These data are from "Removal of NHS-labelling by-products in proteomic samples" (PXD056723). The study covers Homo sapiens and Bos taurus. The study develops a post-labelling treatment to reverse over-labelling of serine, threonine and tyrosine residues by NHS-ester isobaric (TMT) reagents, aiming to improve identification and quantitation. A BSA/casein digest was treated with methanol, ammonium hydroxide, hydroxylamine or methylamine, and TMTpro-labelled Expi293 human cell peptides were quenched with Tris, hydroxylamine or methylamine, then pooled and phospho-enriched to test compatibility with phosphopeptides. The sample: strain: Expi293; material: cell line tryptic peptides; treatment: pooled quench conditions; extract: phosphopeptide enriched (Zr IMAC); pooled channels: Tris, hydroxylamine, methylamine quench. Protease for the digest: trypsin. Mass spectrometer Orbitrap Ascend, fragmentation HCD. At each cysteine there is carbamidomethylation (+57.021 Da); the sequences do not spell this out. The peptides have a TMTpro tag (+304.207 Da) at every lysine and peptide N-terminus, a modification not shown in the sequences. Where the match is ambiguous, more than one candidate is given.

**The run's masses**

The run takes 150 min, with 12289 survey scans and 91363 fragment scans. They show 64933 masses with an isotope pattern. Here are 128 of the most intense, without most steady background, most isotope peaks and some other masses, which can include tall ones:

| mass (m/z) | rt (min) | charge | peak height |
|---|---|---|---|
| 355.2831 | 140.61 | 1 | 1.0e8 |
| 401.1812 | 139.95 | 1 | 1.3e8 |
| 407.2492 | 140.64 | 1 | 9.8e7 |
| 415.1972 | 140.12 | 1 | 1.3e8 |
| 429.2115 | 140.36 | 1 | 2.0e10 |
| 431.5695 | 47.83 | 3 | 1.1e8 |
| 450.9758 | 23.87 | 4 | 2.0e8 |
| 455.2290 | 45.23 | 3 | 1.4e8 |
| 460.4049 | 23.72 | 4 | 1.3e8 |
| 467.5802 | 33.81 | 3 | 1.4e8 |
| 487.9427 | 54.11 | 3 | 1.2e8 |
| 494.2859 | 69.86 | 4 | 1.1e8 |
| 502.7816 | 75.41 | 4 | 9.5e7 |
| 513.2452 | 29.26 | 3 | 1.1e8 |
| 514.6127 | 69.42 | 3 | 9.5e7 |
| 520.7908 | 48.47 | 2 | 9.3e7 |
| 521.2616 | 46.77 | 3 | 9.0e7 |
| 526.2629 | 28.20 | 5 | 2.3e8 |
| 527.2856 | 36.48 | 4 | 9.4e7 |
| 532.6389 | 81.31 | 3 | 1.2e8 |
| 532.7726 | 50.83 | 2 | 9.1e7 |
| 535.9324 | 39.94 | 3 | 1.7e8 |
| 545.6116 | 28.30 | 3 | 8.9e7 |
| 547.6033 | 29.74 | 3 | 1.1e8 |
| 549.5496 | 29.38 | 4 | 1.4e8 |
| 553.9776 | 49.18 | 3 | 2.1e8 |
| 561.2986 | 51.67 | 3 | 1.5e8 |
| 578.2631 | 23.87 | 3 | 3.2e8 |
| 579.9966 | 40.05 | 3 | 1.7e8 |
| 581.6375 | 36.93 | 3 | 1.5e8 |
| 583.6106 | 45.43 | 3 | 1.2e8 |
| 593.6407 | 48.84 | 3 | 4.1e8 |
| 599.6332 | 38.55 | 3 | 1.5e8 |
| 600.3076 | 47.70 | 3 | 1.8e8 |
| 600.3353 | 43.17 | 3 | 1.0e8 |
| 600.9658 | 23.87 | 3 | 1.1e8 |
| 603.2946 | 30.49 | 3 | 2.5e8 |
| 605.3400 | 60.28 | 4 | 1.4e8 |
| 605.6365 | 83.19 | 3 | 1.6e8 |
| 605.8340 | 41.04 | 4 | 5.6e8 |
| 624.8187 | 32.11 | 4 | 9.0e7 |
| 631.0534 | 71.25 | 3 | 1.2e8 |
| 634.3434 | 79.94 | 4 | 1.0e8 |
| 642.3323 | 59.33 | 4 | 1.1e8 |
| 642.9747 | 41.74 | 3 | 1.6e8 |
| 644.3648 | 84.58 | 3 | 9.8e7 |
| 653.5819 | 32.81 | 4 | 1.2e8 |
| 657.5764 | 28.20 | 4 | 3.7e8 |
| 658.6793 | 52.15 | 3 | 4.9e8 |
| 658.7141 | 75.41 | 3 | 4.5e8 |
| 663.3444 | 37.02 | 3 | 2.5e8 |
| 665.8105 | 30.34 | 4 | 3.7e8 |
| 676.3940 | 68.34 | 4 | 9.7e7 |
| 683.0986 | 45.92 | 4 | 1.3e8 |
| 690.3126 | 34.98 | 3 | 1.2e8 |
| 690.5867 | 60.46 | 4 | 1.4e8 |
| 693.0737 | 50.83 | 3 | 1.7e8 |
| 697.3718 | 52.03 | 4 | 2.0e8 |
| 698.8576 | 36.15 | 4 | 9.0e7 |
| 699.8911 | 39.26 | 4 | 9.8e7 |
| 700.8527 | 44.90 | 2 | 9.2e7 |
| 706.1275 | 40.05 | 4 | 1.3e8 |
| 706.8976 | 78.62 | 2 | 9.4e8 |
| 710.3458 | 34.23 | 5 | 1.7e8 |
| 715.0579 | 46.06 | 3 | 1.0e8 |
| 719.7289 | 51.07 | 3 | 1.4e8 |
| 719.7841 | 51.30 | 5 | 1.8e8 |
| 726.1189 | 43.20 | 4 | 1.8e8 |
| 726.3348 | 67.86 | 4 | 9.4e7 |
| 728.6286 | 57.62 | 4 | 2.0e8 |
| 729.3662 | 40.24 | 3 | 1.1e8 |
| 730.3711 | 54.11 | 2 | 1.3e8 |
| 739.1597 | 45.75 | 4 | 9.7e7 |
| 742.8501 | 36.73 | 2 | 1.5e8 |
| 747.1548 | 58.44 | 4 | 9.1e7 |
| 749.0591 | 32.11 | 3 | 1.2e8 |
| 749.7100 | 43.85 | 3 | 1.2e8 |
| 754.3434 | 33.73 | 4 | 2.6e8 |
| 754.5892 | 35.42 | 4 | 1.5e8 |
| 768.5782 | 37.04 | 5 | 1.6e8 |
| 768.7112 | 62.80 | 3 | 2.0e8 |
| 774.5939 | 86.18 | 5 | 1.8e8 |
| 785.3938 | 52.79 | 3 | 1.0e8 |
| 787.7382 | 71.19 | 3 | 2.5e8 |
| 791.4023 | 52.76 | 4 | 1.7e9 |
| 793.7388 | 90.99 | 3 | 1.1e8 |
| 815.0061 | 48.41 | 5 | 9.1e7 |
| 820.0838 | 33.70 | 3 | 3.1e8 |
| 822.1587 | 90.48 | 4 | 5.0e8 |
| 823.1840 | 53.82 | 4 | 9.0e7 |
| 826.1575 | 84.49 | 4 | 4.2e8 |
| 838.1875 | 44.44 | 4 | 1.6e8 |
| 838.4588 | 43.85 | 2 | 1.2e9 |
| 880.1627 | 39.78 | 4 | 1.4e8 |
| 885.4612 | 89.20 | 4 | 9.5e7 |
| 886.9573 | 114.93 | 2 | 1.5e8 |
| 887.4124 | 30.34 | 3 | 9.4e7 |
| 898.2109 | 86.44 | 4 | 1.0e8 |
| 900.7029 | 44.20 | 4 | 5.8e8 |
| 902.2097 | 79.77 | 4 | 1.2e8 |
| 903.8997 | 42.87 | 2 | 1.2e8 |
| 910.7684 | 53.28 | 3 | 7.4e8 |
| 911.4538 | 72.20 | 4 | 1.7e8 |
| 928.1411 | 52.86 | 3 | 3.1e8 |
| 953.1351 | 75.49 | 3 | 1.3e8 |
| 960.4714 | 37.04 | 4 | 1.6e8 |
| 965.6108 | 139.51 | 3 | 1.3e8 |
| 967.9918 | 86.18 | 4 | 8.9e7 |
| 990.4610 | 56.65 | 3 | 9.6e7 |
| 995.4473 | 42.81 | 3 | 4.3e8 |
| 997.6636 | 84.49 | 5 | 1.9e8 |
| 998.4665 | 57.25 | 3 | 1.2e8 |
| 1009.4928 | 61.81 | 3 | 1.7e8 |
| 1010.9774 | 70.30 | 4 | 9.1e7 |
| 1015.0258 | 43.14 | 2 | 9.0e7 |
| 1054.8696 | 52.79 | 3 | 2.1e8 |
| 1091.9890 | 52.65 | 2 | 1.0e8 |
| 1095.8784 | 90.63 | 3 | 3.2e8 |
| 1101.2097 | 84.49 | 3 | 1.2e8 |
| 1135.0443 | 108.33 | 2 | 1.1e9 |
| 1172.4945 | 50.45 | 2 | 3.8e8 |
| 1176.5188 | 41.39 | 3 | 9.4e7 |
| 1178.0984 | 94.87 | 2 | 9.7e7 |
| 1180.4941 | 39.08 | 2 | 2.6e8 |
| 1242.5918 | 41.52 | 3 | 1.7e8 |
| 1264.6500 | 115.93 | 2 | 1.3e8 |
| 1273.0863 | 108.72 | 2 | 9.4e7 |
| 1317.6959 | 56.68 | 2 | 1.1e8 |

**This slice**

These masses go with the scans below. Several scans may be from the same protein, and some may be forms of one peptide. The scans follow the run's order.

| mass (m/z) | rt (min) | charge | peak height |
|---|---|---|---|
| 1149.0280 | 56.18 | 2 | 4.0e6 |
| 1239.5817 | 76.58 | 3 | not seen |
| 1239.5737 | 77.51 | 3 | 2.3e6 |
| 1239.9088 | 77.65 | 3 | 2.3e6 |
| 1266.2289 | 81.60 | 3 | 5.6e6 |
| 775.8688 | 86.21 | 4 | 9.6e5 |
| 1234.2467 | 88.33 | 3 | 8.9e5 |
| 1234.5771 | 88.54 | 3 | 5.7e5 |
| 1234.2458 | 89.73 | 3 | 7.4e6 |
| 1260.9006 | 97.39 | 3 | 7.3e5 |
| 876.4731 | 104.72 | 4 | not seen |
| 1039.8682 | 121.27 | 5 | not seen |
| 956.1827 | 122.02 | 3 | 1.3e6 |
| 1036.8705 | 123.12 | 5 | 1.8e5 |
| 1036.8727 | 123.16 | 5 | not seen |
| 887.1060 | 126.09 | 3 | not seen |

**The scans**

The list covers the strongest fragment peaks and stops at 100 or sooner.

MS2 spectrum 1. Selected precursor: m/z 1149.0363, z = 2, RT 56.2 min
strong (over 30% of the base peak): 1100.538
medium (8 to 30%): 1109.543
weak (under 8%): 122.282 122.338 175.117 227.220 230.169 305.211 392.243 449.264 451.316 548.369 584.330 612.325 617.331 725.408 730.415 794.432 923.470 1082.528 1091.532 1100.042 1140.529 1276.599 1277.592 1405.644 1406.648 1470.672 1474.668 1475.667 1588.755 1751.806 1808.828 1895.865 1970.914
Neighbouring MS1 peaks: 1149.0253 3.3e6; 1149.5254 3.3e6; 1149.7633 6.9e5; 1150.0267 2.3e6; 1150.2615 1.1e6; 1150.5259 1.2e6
Best hit: SGYIS(ph)ESENSEISQQVR 0.90
Peaks accounted for:
- 175.12: y1
- 305.21: intact tag
- 392.24: b1
- 449.26: b2
- 584.33: a3
- 612.33: b3
- 617.33: y5
- 725.41: b4
- 730.42: y6
- 794.43: b5-H3PO4
- 923.47: b6-H3PO4
- 1100.04: prec-H3PO4++
- 1276.60: y11
- 1277.59: y11 isotope
- 1405.64: y12
- 1406.65: y12 isotope
- 1474.67: y13-H3PO4

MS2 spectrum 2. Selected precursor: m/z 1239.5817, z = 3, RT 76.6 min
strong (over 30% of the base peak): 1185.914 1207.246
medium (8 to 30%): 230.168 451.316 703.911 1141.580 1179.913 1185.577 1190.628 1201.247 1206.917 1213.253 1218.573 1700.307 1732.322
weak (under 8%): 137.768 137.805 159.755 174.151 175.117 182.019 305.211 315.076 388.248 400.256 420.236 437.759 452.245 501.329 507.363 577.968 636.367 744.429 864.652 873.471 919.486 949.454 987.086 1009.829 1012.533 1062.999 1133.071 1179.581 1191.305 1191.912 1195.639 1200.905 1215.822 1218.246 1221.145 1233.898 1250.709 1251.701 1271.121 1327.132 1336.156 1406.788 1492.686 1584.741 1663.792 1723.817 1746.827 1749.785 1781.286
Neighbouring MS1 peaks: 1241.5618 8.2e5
Best hit: M(ox)LAES(ph)DESGDEESVSQTDKTELQNTLR 0.85
Peaks accounted for:
- 175.12: y1
- 305.21: intact tag
- 452.25: b1
- 501.33: b2-CH4SO
- 636.37: b3
- 703.91: y9++
- 744.43: y6
- 873.47: y7
- 919.49: y13++
- 949.45: b6-H3PO4
- 1012.53: y15++
- 1133.07: y17-NH3++
- 1141.58: y17++
- 1206.92: prec-H3PO4+++
- 1207.25: prec-H3PO4+++ isotope
- 1218.25: prec-CH4SO+++
- 1233.90: prec-NH3+++
- 1271.12: y20++
- 1327.13: y21-NH3++

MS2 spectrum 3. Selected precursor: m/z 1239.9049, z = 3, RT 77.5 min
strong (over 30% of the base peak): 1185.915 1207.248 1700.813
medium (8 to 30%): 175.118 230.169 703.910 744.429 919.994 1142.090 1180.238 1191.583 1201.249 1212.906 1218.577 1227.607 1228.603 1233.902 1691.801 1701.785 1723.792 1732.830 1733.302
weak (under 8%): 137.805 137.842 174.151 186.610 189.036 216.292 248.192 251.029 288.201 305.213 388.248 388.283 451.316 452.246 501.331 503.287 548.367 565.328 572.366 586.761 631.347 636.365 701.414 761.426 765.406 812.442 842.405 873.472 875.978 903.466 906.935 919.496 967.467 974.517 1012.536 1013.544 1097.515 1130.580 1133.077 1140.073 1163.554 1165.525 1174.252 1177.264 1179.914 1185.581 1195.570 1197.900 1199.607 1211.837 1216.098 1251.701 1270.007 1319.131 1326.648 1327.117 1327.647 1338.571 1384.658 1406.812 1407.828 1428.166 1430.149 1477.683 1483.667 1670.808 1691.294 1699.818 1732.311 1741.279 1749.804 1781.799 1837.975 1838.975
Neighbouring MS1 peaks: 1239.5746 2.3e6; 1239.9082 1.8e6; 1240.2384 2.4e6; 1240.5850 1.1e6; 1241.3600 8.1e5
Best hit: M(ox)LAESDES(ph)GDEESVSQTDKTELQNTLR via the M+1 peak 0.95
Peaks accounted for:
- 175.12: y1
- 288.20: y2
- 305.21: intact tag
- 452.25: b1
- 501.33: b2-CH4SO
- 503.29: y4
- 565.33: b2
- 572.37: b3-CH4SO
- 631.35: y5
- 636.37: b3
- 701.41: b4-CH4SO
- 703.91: y9++
- 744.43: y6
- 761.43: y10++
- 765.41: b4
- 873.47: y7
- 875.98: y12++
- 903.47: b6-CH4SO
- 919.50: y13++
- 919.99: y13++ isotope
- 967.47: b6
- 974.52: y8
- 1012.54: y15++
- 1133.08: y17-NH3++
- 1165.53: b8-H3PO4
- 1227.61: y19++
- 1233.90: prec-NH3+++
- 1326.65: y21-H3PO4++
- 1406.81: y9
- 1837.98: y13
- 1838.98: y13 isotope

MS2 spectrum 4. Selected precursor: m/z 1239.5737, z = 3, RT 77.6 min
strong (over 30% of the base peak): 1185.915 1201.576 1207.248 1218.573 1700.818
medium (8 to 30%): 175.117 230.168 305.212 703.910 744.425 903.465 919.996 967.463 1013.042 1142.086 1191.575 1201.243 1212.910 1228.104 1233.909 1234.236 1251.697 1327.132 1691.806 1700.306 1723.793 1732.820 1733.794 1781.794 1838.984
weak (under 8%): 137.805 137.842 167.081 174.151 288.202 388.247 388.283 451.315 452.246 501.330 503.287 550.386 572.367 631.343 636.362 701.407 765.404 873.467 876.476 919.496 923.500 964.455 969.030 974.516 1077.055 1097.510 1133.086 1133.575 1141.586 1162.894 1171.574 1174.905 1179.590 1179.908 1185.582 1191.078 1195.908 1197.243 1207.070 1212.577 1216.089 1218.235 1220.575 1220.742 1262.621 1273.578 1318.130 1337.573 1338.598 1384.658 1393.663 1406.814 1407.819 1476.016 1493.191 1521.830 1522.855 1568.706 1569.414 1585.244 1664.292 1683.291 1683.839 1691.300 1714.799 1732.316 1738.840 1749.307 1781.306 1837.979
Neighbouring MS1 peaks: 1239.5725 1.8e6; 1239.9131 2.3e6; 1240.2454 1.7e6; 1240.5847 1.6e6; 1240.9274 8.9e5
Same precursor as scan 2. A modification may sit on another residue here, which would move the fragments between the two sites. Shared peaks include that scan's b1, b3, y1, y6, y7, y9++, y13++ and y17++.
Best hit: M(ox)LAESDES(ph)GDEESVSQTDKTELQNTLR 0.85 / M(ox)LAES(ph)DESGDEESVSQTDKTELQNTLR 0.10
Positional isomers that this scan does not fully resolve.
Fragments explained for the leading candidate:
- 175.12: y1
- 288.20: y2
- 305.21: intact tag
- 452.25: b1
- 501.33: b2-CH4SO
- 503.29: y4
- 572.37: b3-CH4SO
- 631.34: y5
- 636.36: b3
- 701.41: b4-CH4SO
- 703.91: y9++
- 744.43: y6
- 765.40: b4
- 873.47: y7
- 903.47: b6-CH4SO
- 919.50: y13++
- 920.00: y13++ isotope
- 967.46: b6
- 969.03: y14++
- 974.52: y8
- 1077.06: y16++
- 1133.09: y17-NH3++
- 1141.59: y17++
- 1142.09: y17++ isotope
- 1218.24: prec-CH4SO+++
- 1233.91: prec-NH3+++
- 1234.24: prec-NH3+++ isotope
- 1337.57: b10-H3PO4
- 1406.81: y9
- 1407.82: y9 isotope
- 1521.83: y10
- 1837.98: y13
- 1838.98: y13 isotope

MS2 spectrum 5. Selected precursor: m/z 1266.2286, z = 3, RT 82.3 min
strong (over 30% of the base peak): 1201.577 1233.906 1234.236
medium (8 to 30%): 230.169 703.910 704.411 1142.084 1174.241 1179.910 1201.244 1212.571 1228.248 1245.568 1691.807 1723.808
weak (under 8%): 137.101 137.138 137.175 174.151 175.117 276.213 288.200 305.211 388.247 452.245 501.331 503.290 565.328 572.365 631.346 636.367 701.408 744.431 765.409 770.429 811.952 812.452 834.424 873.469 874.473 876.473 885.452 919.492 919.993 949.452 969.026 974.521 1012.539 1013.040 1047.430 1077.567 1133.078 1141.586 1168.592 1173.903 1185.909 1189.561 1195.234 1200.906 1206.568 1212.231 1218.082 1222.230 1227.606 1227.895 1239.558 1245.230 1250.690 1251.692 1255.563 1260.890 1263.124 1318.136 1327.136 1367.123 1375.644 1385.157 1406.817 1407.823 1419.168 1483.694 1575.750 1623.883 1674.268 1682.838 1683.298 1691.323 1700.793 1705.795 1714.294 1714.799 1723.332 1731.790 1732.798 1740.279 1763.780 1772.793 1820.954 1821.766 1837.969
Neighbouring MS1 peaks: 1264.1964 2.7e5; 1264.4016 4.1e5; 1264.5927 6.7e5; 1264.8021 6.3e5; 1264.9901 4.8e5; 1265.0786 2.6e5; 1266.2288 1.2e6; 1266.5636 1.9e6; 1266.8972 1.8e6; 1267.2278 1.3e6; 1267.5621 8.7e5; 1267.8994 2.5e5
Compared with scan 2, this peptide measures about 79.94 Da heavier. Shared peaks include scan 2's b3, y1, y6, y7, y9++, y13++, y15++ and y17++.
Best hit: M(ox)LAES(ph)DES(ph)GDEESVSQTDKTELQNTLR 0.90
Peaks accounted for:
- 175.12: y1
- 288.20: y2
- 305.21: intact tag
- 452.25: b1
- 501.33: b2-CH4SO
- 503.29: y4
- 565.33: b2
- 572.37: b3-CH4SO
- 631.35: y5
- 636.37: b3
- 701.41: b4-CH4SO
- 703.91: y9++
- 704.41: y9++ isotope
- 744.43: y6
- 765.41: b4
- 811.95: y11++
- 834.42: b5-H3PO4
- 873.47: y7
- 919.49: y13++
- 919.99: y13++ isotope
- 949.45: b6-H3PO4
- 969.03: y14++
- 974.52: y8
- 1012.54: y15++
- 1013.04: y15++ isotope
- 1047.43: b6
- 1133.08: y17-NH3++
- 1141.59: y17++
- 1142.08: y17++ isotope
- 1227.61: y19++
- 1367.12: y21-NH3++
- 1406.82: y9
- 1407.82: y9 isotope
- 1820.95: y13-NH3
- 1837.97: y13

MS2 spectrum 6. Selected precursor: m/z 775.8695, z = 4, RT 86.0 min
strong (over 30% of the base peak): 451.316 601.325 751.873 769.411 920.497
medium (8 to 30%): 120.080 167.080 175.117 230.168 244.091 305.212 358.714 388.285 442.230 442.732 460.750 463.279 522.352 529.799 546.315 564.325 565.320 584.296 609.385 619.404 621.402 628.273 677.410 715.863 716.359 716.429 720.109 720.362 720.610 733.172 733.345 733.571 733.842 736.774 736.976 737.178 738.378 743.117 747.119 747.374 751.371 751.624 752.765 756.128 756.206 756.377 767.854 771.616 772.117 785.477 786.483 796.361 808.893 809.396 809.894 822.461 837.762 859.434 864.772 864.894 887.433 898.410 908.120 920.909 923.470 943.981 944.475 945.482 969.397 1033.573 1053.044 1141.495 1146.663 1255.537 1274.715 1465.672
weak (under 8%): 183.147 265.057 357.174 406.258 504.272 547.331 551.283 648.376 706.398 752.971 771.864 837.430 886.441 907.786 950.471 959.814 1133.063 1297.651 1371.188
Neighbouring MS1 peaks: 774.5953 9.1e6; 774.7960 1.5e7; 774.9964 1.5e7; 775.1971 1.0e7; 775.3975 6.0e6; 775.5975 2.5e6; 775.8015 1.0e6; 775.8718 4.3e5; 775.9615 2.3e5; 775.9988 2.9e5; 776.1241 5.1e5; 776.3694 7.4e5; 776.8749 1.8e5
Best hit: TGTLQDLIQHGS(ph)PINNECHPSLER 0.99
Peaks accounted for:
- 175.12: y1
- 244.09: int QD
- 265.06: int S(ph)P
- 305.21: intact tag
- 357.17: int LQD
- 406.26: b1
- 463.28: b2
- 504.27: y4
- 546.32: b3-H2O
- 564.33: b3
- 584.30: y5-NH3
- 601.33: y5
- 628.27: y10++
- 677.41: b4
- 706.40: b10++
- 733.35: y12++
- 733.84: y12++ isotope
- 738.38: y6
- 751.37: prec-H3PO4++++
- 751.62: prec-H3PO4++++ isotope
- 751.87: prec-H3PO4++++ 2nd isotope
- 767.85: y13-H3PO4++
- 769.41: b12-H3PO4++
- 771.62: prec-NH3++++
- 771.86: prec-NH3++++ isotope
- 772.12: prec-NH3++++ 2nd isotope
- 796.36: y14-H3PO4++
- 809.40: b12-H2O++
- 809.89: b12-NH3++
- 864.89: y15-H3PO4++
- 898.41: y7
- 920.50: b6
- 923.47: b14++
- 969.40: y16-NH3++
- 1033.57: b7
- 1053.04: b17-H3PO4++
- 1133.06: b18-H3PO4++
- 1141.50: y9
- 1146.66: b8
- 1255.54: y10
- 1274.72: b9
- 1465.67: y12

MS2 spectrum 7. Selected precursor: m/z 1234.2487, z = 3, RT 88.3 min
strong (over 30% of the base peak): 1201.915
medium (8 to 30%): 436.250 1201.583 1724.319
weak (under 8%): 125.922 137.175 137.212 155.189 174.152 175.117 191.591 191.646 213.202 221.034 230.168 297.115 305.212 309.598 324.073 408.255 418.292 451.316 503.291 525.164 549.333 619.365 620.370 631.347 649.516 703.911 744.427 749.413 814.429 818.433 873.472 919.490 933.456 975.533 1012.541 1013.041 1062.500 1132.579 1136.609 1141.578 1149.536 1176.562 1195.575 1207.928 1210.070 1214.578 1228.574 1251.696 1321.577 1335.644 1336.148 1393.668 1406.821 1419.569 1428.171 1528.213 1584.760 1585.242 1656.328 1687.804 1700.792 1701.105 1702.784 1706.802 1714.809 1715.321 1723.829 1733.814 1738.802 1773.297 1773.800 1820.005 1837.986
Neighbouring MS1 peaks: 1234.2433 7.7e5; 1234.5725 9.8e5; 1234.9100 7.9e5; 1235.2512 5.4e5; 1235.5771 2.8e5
Against scan 4, the neutral mass is about 15.97 Da lighter. Shared peaks include scan 4's y5, y6, y7, y9, y9++, y13, y13++ and y17++. Moved by the same mass: scan 4's b4 to 749.41.
Best hit: MLAES(ph)DESGDEESVSQTDKTELQNTLR 0.98
Peaks accounted for:
- 175.12: y1
- 305.21: intact tag
- 408.26: a1
- 436.25: b1
- 503.29: y4
- 549.33: b2
- 620.37: b3
- 631.35: y5
- 703.91: y9++
- 744.43: y6
- 749.41: b4
- 818.43: b5-H3PO4
- 873.47: y7
- 919.49: y13++
- 933.46: b6-H3PO4
- 1012.54: y15++
- 1013.04: y15++ isotope
- 1062.50: b7-H3PO4
- 1132.58: y17-H2O++
- 1141.58: y17++
- 1149.54: b8-H3PO4
- 1201.58: prec-H3PO4+++
- 1201.92: prec-H3PO4+++ isotope
- 1228.57: prec-NH3+++
- 1321.58: b10-H3PO4
- 1335.64: y21++
- 1336.15: y21++ isotope
- 1406.82: y9
- 1419.57: b10
- 1714.81: b26-H3PO4++
- 1715.32: b26-H3PO4++ isotope
- 1837.99: y13

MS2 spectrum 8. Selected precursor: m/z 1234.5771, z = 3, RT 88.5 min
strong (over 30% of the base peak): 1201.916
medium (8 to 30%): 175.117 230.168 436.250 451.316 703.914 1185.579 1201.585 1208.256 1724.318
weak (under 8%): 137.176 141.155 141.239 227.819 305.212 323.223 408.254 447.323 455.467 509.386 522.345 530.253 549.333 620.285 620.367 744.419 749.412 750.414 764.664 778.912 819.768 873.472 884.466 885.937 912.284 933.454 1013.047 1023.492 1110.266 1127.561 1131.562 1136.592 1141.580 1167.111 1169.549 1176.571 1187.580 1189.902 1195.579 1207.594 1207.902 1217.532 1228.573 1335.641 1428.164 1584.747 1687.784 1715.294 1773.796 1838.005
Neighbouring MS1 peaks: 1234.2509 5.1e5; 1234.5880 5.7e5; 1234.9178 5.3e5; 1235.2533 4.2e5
Best hit: MLAES(ph)DESGDEESVSQTDKTELQNTLR via the M+1 peak 0.85
Peaks accounted for:
- 175.12: y1
- 305.21: intact tag
- 408.25: a1
- 436.25: b1
- 549.33: b2
- 620.37: b3
- 703.91: y9++
- 749.41: b4
- 750.41: b4 isotope
- 873.47: y7
- 933.45: b6-H3PO4
- 1141.58: y17++
- 1201.59: prec-H3PO4+++
- 1201.92: prec-H3PO4+++ isotope
- 1228.57: prec-NH3+++
- 1335.64: y21++

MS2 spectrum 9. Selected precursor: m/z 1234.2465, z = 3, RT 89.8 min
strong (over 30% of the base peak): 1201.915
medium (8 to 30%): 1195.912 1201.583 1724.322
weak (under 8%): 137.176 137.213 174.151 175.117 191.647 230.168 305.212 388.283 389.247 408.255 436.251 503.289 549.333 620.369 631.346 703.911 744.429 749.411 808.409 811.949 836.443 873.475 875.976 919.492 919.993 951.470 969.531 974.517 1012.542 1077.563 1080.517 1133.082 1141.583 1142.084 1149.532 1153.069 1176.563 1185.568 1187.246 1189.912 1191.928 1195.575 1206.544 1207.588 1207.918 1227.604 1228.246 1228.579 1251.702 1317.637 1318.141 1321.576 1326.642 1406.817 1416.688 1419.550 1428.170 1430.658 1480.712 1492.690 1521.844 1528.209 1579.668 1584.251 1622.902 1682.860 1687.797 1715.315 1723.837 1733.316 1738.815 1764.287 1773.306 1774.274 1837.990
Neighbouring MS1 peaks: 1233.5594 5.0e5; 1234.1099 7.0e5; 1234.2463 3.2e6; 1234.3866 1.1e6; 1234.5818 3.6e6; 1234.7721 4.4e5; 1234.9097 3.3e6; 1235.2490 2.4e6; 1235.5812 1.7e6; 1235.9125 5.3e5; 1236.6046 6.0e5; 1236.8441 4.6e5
Same precursor as scan 7. A modification may sit on another residue here, which would move the fragments between the two sites. Shared peaks include that scan's y6, y7, y9, y9++, y13, y13++, y15++ and y17++.
Best hit: MLAESDES(ph)GDEESVSQTDKTELQNTLR 0.99
Peaks accounted for:
- 175.12: y1
- 305.21: intact tag
- 389.25: y3
- 408.26: a1
- 436.25: b1
- 503.29: y4
- 549.33: b2
- 620.37: b3
- 631.35: y5
- 703.91: y9++
- 744.43: y6
- 749.41: b4
- 811.95: y11++
- 836.44: b5
- 873.48: y7
- 875.98: y12++
- 919.49: y13++
- 919.99: y13++ isotope
- 951.47: b6
- 974.52: y8
- 1012.54: y15++
- 1080.52: b7
- 1141.58: y17++
- 1142.08: y17++ isotope
- 1149.53: b8-H3PO4
- 1201.58: prec-H3PO4+++
- 1206.54: b9-H3PO4
- 1227.60: y19++
- 1228.25: prec-H2O+++
- 1321.58: b10-H3PO4
- 1326.64: y21-H3PO4++
- 1406.82: y9
- 1419.55: b10
- 1521.84: y10
- 1579.67: b12-H3PO4
- 1584.25: y26-H3PO4++
- 1622.90: y11
- 1837.99: y13

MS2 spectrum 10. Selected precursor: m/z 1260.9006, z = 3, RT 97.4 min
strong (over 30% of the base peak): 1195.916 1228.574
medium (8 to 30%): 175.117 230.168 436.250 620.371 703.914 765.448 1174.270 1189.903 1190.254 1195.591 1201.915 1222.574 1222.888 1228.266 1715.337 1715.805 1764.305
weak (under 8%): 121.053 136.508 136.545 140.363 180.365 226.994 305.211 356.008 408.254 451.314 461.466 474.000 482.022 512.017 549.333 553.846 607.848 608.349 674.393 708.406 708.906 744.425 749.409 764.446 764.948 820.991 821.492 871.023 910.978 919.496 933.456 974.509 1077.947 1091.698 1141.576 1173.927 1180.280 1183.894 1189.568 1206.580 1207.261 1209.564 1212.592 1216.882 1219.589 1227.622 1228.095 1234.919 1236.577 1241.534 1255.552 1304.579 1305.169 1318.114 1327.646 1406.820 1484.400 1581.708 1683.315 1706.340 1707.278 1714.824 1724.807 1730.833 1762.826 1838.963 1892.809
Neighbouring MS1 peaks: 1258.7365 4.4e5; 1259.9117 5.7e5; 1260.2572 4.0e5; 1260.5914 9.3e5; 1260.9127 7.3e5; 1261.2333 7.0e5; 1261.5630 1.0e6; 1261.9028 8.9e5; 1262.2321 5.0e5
Against scan 7, the neutral mass is about 79.96 Da heavier. Shared peaks include scan 7's b3, b4, y1, y6, y9, y9++, y13++ and y17++.
Best hit: MLAES(ph)DES(ph)GDEESVSQTDKTELQNTLR 0.80 / MLAES(ph)DESGDEES(ph)VSQTDKTELQNTLR 0.05
Positional isomers that this scan does not fully resolve.
Fragments explained for the leading candidate:
- 175.12: y1
- 305.21: intact tag
- 408.25: a1
- 436.25: b1
- 549.33: b2
- 620.37: b3
- 703.91: y9++
- 744.43: y6
- 749.41: b4
- 910.98: y13-NH3++
- 919.50: y13++
- 933.46: b6-H3PO4
- 974.51: y8
- 1141.58: y17++
- 1227.62: y19++
- 1406.82: y9

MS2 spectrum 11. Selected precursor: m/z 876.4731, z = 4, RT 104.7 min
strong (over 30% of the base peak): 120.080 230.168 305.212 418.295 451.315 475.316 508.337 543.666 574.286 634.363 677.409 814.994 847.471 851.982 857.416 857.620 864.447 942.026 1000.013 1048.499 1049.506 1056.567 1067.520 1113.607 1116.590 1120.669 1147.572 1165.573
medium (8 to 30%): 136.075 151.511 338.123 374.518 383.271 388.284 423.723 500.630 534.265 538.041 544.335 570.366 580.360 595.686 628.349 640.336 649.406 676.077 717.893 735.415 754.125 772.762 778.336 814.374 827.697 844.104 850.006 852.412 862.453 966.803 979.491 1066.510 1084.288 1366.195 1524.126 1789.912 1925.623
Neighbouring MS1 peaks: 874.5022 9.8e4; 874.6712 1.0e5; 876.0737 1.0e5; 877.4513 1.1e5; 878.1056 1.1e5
Best hit: LSETEDSVIIIDSS(ph)PTALKHPEK via the M+1 peak 0.75 / LSETEDSVIIIDS(ph)SPTALKHPEK via the M+1 peak 0.20
Positional isomers that this scan does not fully resolve.
Fragments explained for the leading candidate:
- 305.21: intact tag
- 418.30: b1
- 451.32: y1
- 543.67: y9+++
- 580.36: y2
- 628.35: y11+++
- 634.36: b3
- 677.41: y3
- 735.42: b4
- 814.99: y9++
- 864.45: b5
- 942.03: y11++
- 979.49: b6
- 1048.50: b7-H2O
- 1049.51: b7-H2O isotope
- 1066.51: b7
- 1067.52: b7 isotope
- 1147.57: b8-H2O
- 1165.57: b8

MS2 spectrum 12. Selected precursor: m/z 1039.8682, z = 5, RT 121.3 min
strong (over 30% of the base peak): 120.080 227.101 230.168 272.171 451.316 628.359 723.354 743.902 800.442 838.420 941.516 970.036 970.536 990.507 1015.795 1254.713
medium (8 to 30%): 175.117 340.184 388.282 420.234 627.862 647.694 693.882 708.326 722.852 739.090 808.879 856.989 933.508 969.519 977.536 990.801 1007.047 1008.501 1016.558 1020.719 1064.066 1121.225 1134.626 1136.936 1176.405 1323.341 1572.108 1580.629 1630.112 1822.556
Best hit: DQCCSGKGDM(ox)S(ph)DEDDENEFFDAPEIITMPENLGHKR 0.80 / DQCCS(ph)GKGDM(ox)SDEDDENEFFDAPEIITMPENLGHKR 0.10
Positional isomers that this scan does not fully resolve.
Fragments explained for the leading candidate:
- 120.08: imm. F
- 175.12: y1
- 340.18: int PEI
- 420.23: b1
- 627.86: y8++
- 708.33: b3
- 722.85: b7++
- 723.35: b7++ isotope
- 743.90: y10++
- 800.44: y11++
- 808.88: b9++
- 856.99: y12++
- 970.04: y14++
- 970.54: y14++ isotope
- 1136.94: b14-NH3++
- 1254.71: y8

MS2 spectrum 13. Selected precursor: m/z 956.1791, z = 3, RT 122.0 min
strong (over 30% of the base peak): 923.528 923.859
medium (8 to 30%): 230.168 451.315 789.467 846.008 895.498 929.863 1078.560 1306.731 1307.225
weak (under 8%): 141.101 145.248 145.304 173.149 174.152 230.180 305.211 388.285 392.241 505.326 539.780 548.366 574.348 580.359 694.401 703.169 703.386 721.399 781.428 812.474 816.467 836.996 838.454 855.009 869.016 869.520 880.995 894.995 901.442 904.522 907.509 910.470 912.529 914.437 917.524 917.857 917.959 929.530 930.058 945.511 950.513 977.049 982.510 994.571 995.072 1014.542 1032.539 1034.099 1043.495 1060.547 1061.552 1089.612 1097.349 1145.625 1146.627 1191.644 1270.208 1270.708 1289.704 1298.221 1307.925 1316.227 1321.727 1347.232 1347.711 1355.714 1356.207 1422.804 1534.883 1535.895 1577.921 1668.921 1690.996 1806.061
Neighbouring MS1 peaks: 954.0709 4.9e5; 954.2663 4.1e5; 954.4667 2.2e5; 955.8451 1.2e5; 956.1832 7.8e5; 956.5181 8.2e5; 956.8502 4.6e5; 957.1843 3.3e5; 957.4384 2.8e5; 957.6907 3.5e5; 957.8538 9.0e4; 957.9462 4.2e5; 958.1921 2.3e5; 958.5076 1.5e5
Best hit: SLS(ph)ELESLKLPAESNEK 0.99
Peaks accounted for:
- 305.21: intact tag
- 392.24: b1
- 451.32: y1
- 505.33: b2
- 539.78: y7++
- 574.35: b3-H3PO4
- 580.36: y2
- 694.40: y3
- 703.39: b4-H3PO4
- 781.43: y4
- 789.47: b9-H3PO4++
- 812.47: y9++
- 816.47: b5-H3PO4
- 838.45: b9++
- 846.01: b10-H3PO4++
- 869.02: y10++
- 869.52: y10++ isotope
- 895.00: b10++
- 895.50: b10++ isotope
- 910.47: y5
- 912.53: y11++
- 914.44: b5
- 923.53: prec-H3PO4+++
- 923.86: prec-H3PO4+++ isotope
- 930.06: b12-H3PO4++
- 945.51: b6-H3PO4
- 950.51: prec-NH3+++
- 977.05: y12++
- 994.57: b13-H3PO4++
- 995.07: b13-H3PO4++ isotope
- 1032.54: b7-H3PO4
- 1043.50: b6
- 1060.55: y7-H2O
- 1061.55: y7-H2O isotope
- 1078.56: y7
- 1089.61: y14-NH3++
- 1145.63: b8-H3PO4
- 1146.63: b8-H3PO4 isotope
- 1191.64: y8
- 1577.92: b9-H3PO4
- 1691.00: b10-H3PO4
- 1806.06: y11-H2O

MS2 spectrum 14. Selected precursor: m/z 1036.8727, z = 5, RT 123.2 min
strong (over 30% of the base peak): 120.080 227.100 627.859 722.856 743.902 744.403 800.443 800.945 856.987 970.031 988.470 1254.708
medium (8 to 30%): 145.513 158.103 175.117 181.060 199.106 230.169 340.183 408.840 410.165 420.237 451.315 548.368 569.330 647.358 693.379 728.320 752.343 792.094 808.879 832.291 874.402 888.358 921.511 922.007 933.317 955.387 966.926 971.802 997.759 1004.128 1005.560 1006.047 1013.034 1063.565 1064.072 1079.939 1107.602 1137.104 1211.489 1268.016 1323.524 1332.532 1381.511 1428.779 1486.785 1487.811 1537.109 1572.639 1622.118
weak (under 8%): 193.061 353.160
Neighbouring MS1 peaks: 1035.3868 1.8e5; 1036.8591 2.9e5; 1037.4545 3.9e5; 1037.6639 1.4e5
Best hit: DQCCSGKGDMS(ph)DEDDENEFFDAPEIITMPENLGHKR via the M+1 peak 0.50 / DQCCSGKGDMS(ph)DEDDEN(deam)EFFDAPEIITMPENLGHKR 0.40
Either deamidation, or the instrument picked a heavier isotope.
Fragments explained for the leading candidate:
- 120.08: imm. F
- 175.12: y1
- 199.11: int PE-CO
- 227.10: int PE
- 340.18: int PEI
- 410.17: int FFD
- 420.24: b1
- 627.86: y8++
- 693.38: y9++
- 722.86: b7++
- 743.90: y10++
- 744.40: y10++ isotope
- 800.44: y11++
- 800.95: y11++ isotope
- 808.88: b9++
- 856.99: y12++
- 874.40: b10++
- 921.51: y13++
- 922.01: y13++ isotope
- 955.39: b5
- 970.03: y14++
- 1079.94: b13++
- 1254.71: y8
- 1486.79: y10

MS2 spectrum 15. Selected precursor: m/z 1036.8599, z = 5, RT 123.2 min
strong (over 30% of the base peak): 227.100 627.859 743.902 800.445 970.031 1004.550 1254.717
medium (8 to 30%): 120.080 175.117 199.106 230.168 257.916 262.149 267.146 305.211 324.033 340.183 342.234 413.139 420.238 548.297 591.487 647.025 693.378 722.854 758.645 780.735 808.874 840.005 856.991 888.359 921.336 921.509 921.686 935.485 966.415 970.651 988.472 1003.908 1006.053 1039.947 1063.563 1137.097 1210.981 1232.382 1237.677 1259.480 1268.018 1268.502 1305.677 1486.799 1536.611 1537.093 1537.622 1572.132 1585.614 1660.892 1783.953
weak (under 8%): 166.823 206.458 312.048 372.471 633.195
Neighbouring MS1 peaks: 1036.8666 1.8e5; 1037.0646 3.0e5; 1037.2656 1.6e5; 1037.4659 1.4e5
Best hit: DQCCSGKGDMS(ph)DEDDENEFFDAPEIITMPENLGHKR via the M+1 peak 0.75 / DQCCS(ph)GKGDMSDEDDENEFFDAPEIITMPENLGHKR via the M+1 peak 0.10 / DQCCSGKGDMS(ph)DEDDEN(deam)EFFDAPEIITMPENLGHKR 0.05
Fragments explained for the leading candidate:
- 120.08: imm. F
- 175.12: y1
- 199.11: int PE-CO
- 227.10: int PE
- 305.21: intact tag
- 340.18: int PEI
- 420.24: b1
- 548.30: b2
- 627.86: y8++
- 647.03: y14+++
- 693.38: y9++
- 722.85: b7++
- 743.90: y10++
- 800.45: y11++
- 808.87: b9++
- 856.99: y12++
- 921.51: y13++
- 966.42: b12-H3PO4++
- 970.03: y14++
- 1237.68: y8-NH3
- 1254.72: y8
- 1259.48: b16++
- 1486.80: y10
- 1536.61: b21-H3PO4++
- 1572.13: b22-H3PO4++
- 1585.61: b21++

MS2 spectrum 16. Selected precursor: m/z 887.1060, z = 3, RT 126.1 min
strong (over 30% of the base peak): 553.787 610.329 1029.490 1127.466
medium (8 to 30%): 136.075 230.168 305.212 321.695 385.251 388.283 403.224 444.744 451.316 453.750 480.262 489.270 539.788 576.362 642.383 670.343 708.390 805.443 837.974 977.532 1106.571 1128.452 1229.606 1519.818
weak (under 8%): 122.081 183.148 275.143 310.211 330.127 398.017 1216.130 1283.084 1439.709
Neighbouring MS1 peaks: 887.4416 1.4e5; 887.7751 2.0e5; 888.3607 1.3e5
Best hit: HSLYTAELITVPFDSES(ph)PIR 0.75 / HSLYTAELITVPFDS(ph)ESPIR 0.25
Positional isomers that this scan does not fully resolve.
Fragments explained for the leading candidate:
- 136.08: imm. Y
- 305.21: intact tag
- 321.70: b3++
- 385.25: y3
- 403.22: b4++
- 444.74: b5-H2O++
- 453.75: b5++
- 480.26: b6-H2O++
- 489.27: b6++
- 553.79: b7++
- 610.33: b8++
- 642.38: b3
- 670.34: y6-H3PO4
- 708.39: b10-H2O++
- 805.44: b4
- 977.53: b6
- 1029.49: y9-H3PO4
- 1106.57: b7
- 1127.47: y9
- 1229.61: y11-H3PO4

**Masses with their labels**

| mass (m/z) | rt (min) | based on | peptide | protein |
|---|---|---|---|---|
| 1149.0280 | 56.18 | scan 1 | SGYIS(ph)ESENSEISQQVR | ATAD5 |
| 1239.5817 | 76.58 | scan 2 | M(ox)LAES(ph)DESGDEESVSQTDKTELQNTLR | OSBP |
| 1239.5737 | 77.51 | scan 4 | M(ox)LAESDES(ph)GDEESVSQTDKTELQNTLR (site uncertain) | OSBP |
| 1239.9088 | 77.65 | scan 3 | M(ox)LAESDES(ph)GDEESVSQTDKTELQNTLR via the M+1 peak | OSBP |
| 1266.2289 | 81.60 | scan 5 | M(ox)LAES(ph)DES(ph)GDEESVSQTDKTELQNTLR | OSBP |
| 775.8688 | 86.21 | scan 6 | TGTLQDLIQHGS(ph)PINNECHPSLER | TASOR2 |
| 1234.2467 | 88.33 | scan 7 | MLAES(ph)DESGDEESVSQTDKTELQNTLR | OSBP |
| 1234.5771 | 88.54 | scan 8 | MLAES(ph)DESGDEESVSQTDKTELQNTLR via the M+1 peak | OSBP |
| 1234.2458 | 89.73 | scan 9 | MLAESDES(ph)GDEESVSQTDKTELQNTLR | OSBP |
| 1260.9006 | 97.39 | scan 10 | MLAES(ph)DES(ph)GDEESVSQTDKTELQNTLR (site uncertain) | OSBP |
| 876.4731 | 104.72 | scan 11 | LSETEDSVIIIDSS(ph)PTALKHPEK via the M+1 peak (site uncertain) | ATAD5 |
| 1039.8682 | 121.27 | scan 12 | DQCCSGKGDM(ox)S(ph)DEDDENEFFDAPEIITMPENLGHKR (site uncertain) | OSBP |
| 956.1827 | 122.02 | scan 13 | SLS(ph)ELESLKLPAESNEK | OSBP |
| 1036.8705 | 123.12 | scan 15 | DQCCSGKGDMS(ph)DEDDENEFFDAPEIITMPENLGHKR via the M+1 peak (modification uncertain) | OSBP |
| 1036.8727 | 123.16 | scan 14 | DQCCSGKGDMS(ph)DEDDENEFFDAPEIITMPENLGHKR via the M+1 peak (uncertain) | OSBP |
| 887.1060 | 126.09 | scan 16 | HSLYTAELITVPFDSES(ph)PIR (site uncertain) | ATAD5 |

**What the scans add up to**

- Scans 1, 11 and 16: 3 peptides of ATPase family AAA domain-containing protein 5 (ATAD5, Q96QE3). These scans cover residues 302-318, 637-656 and 743-765 of its 1844 residues.
- Scans 2, 3, 4, 5, 7, 8, 9, 10, 12, 13, 14 and 15: 3 peptides of Oxysterol-binding protein 1 (OSBP, P22059). These scans cover residues 186-212, 238-254 and 341-376 of its 807 residues.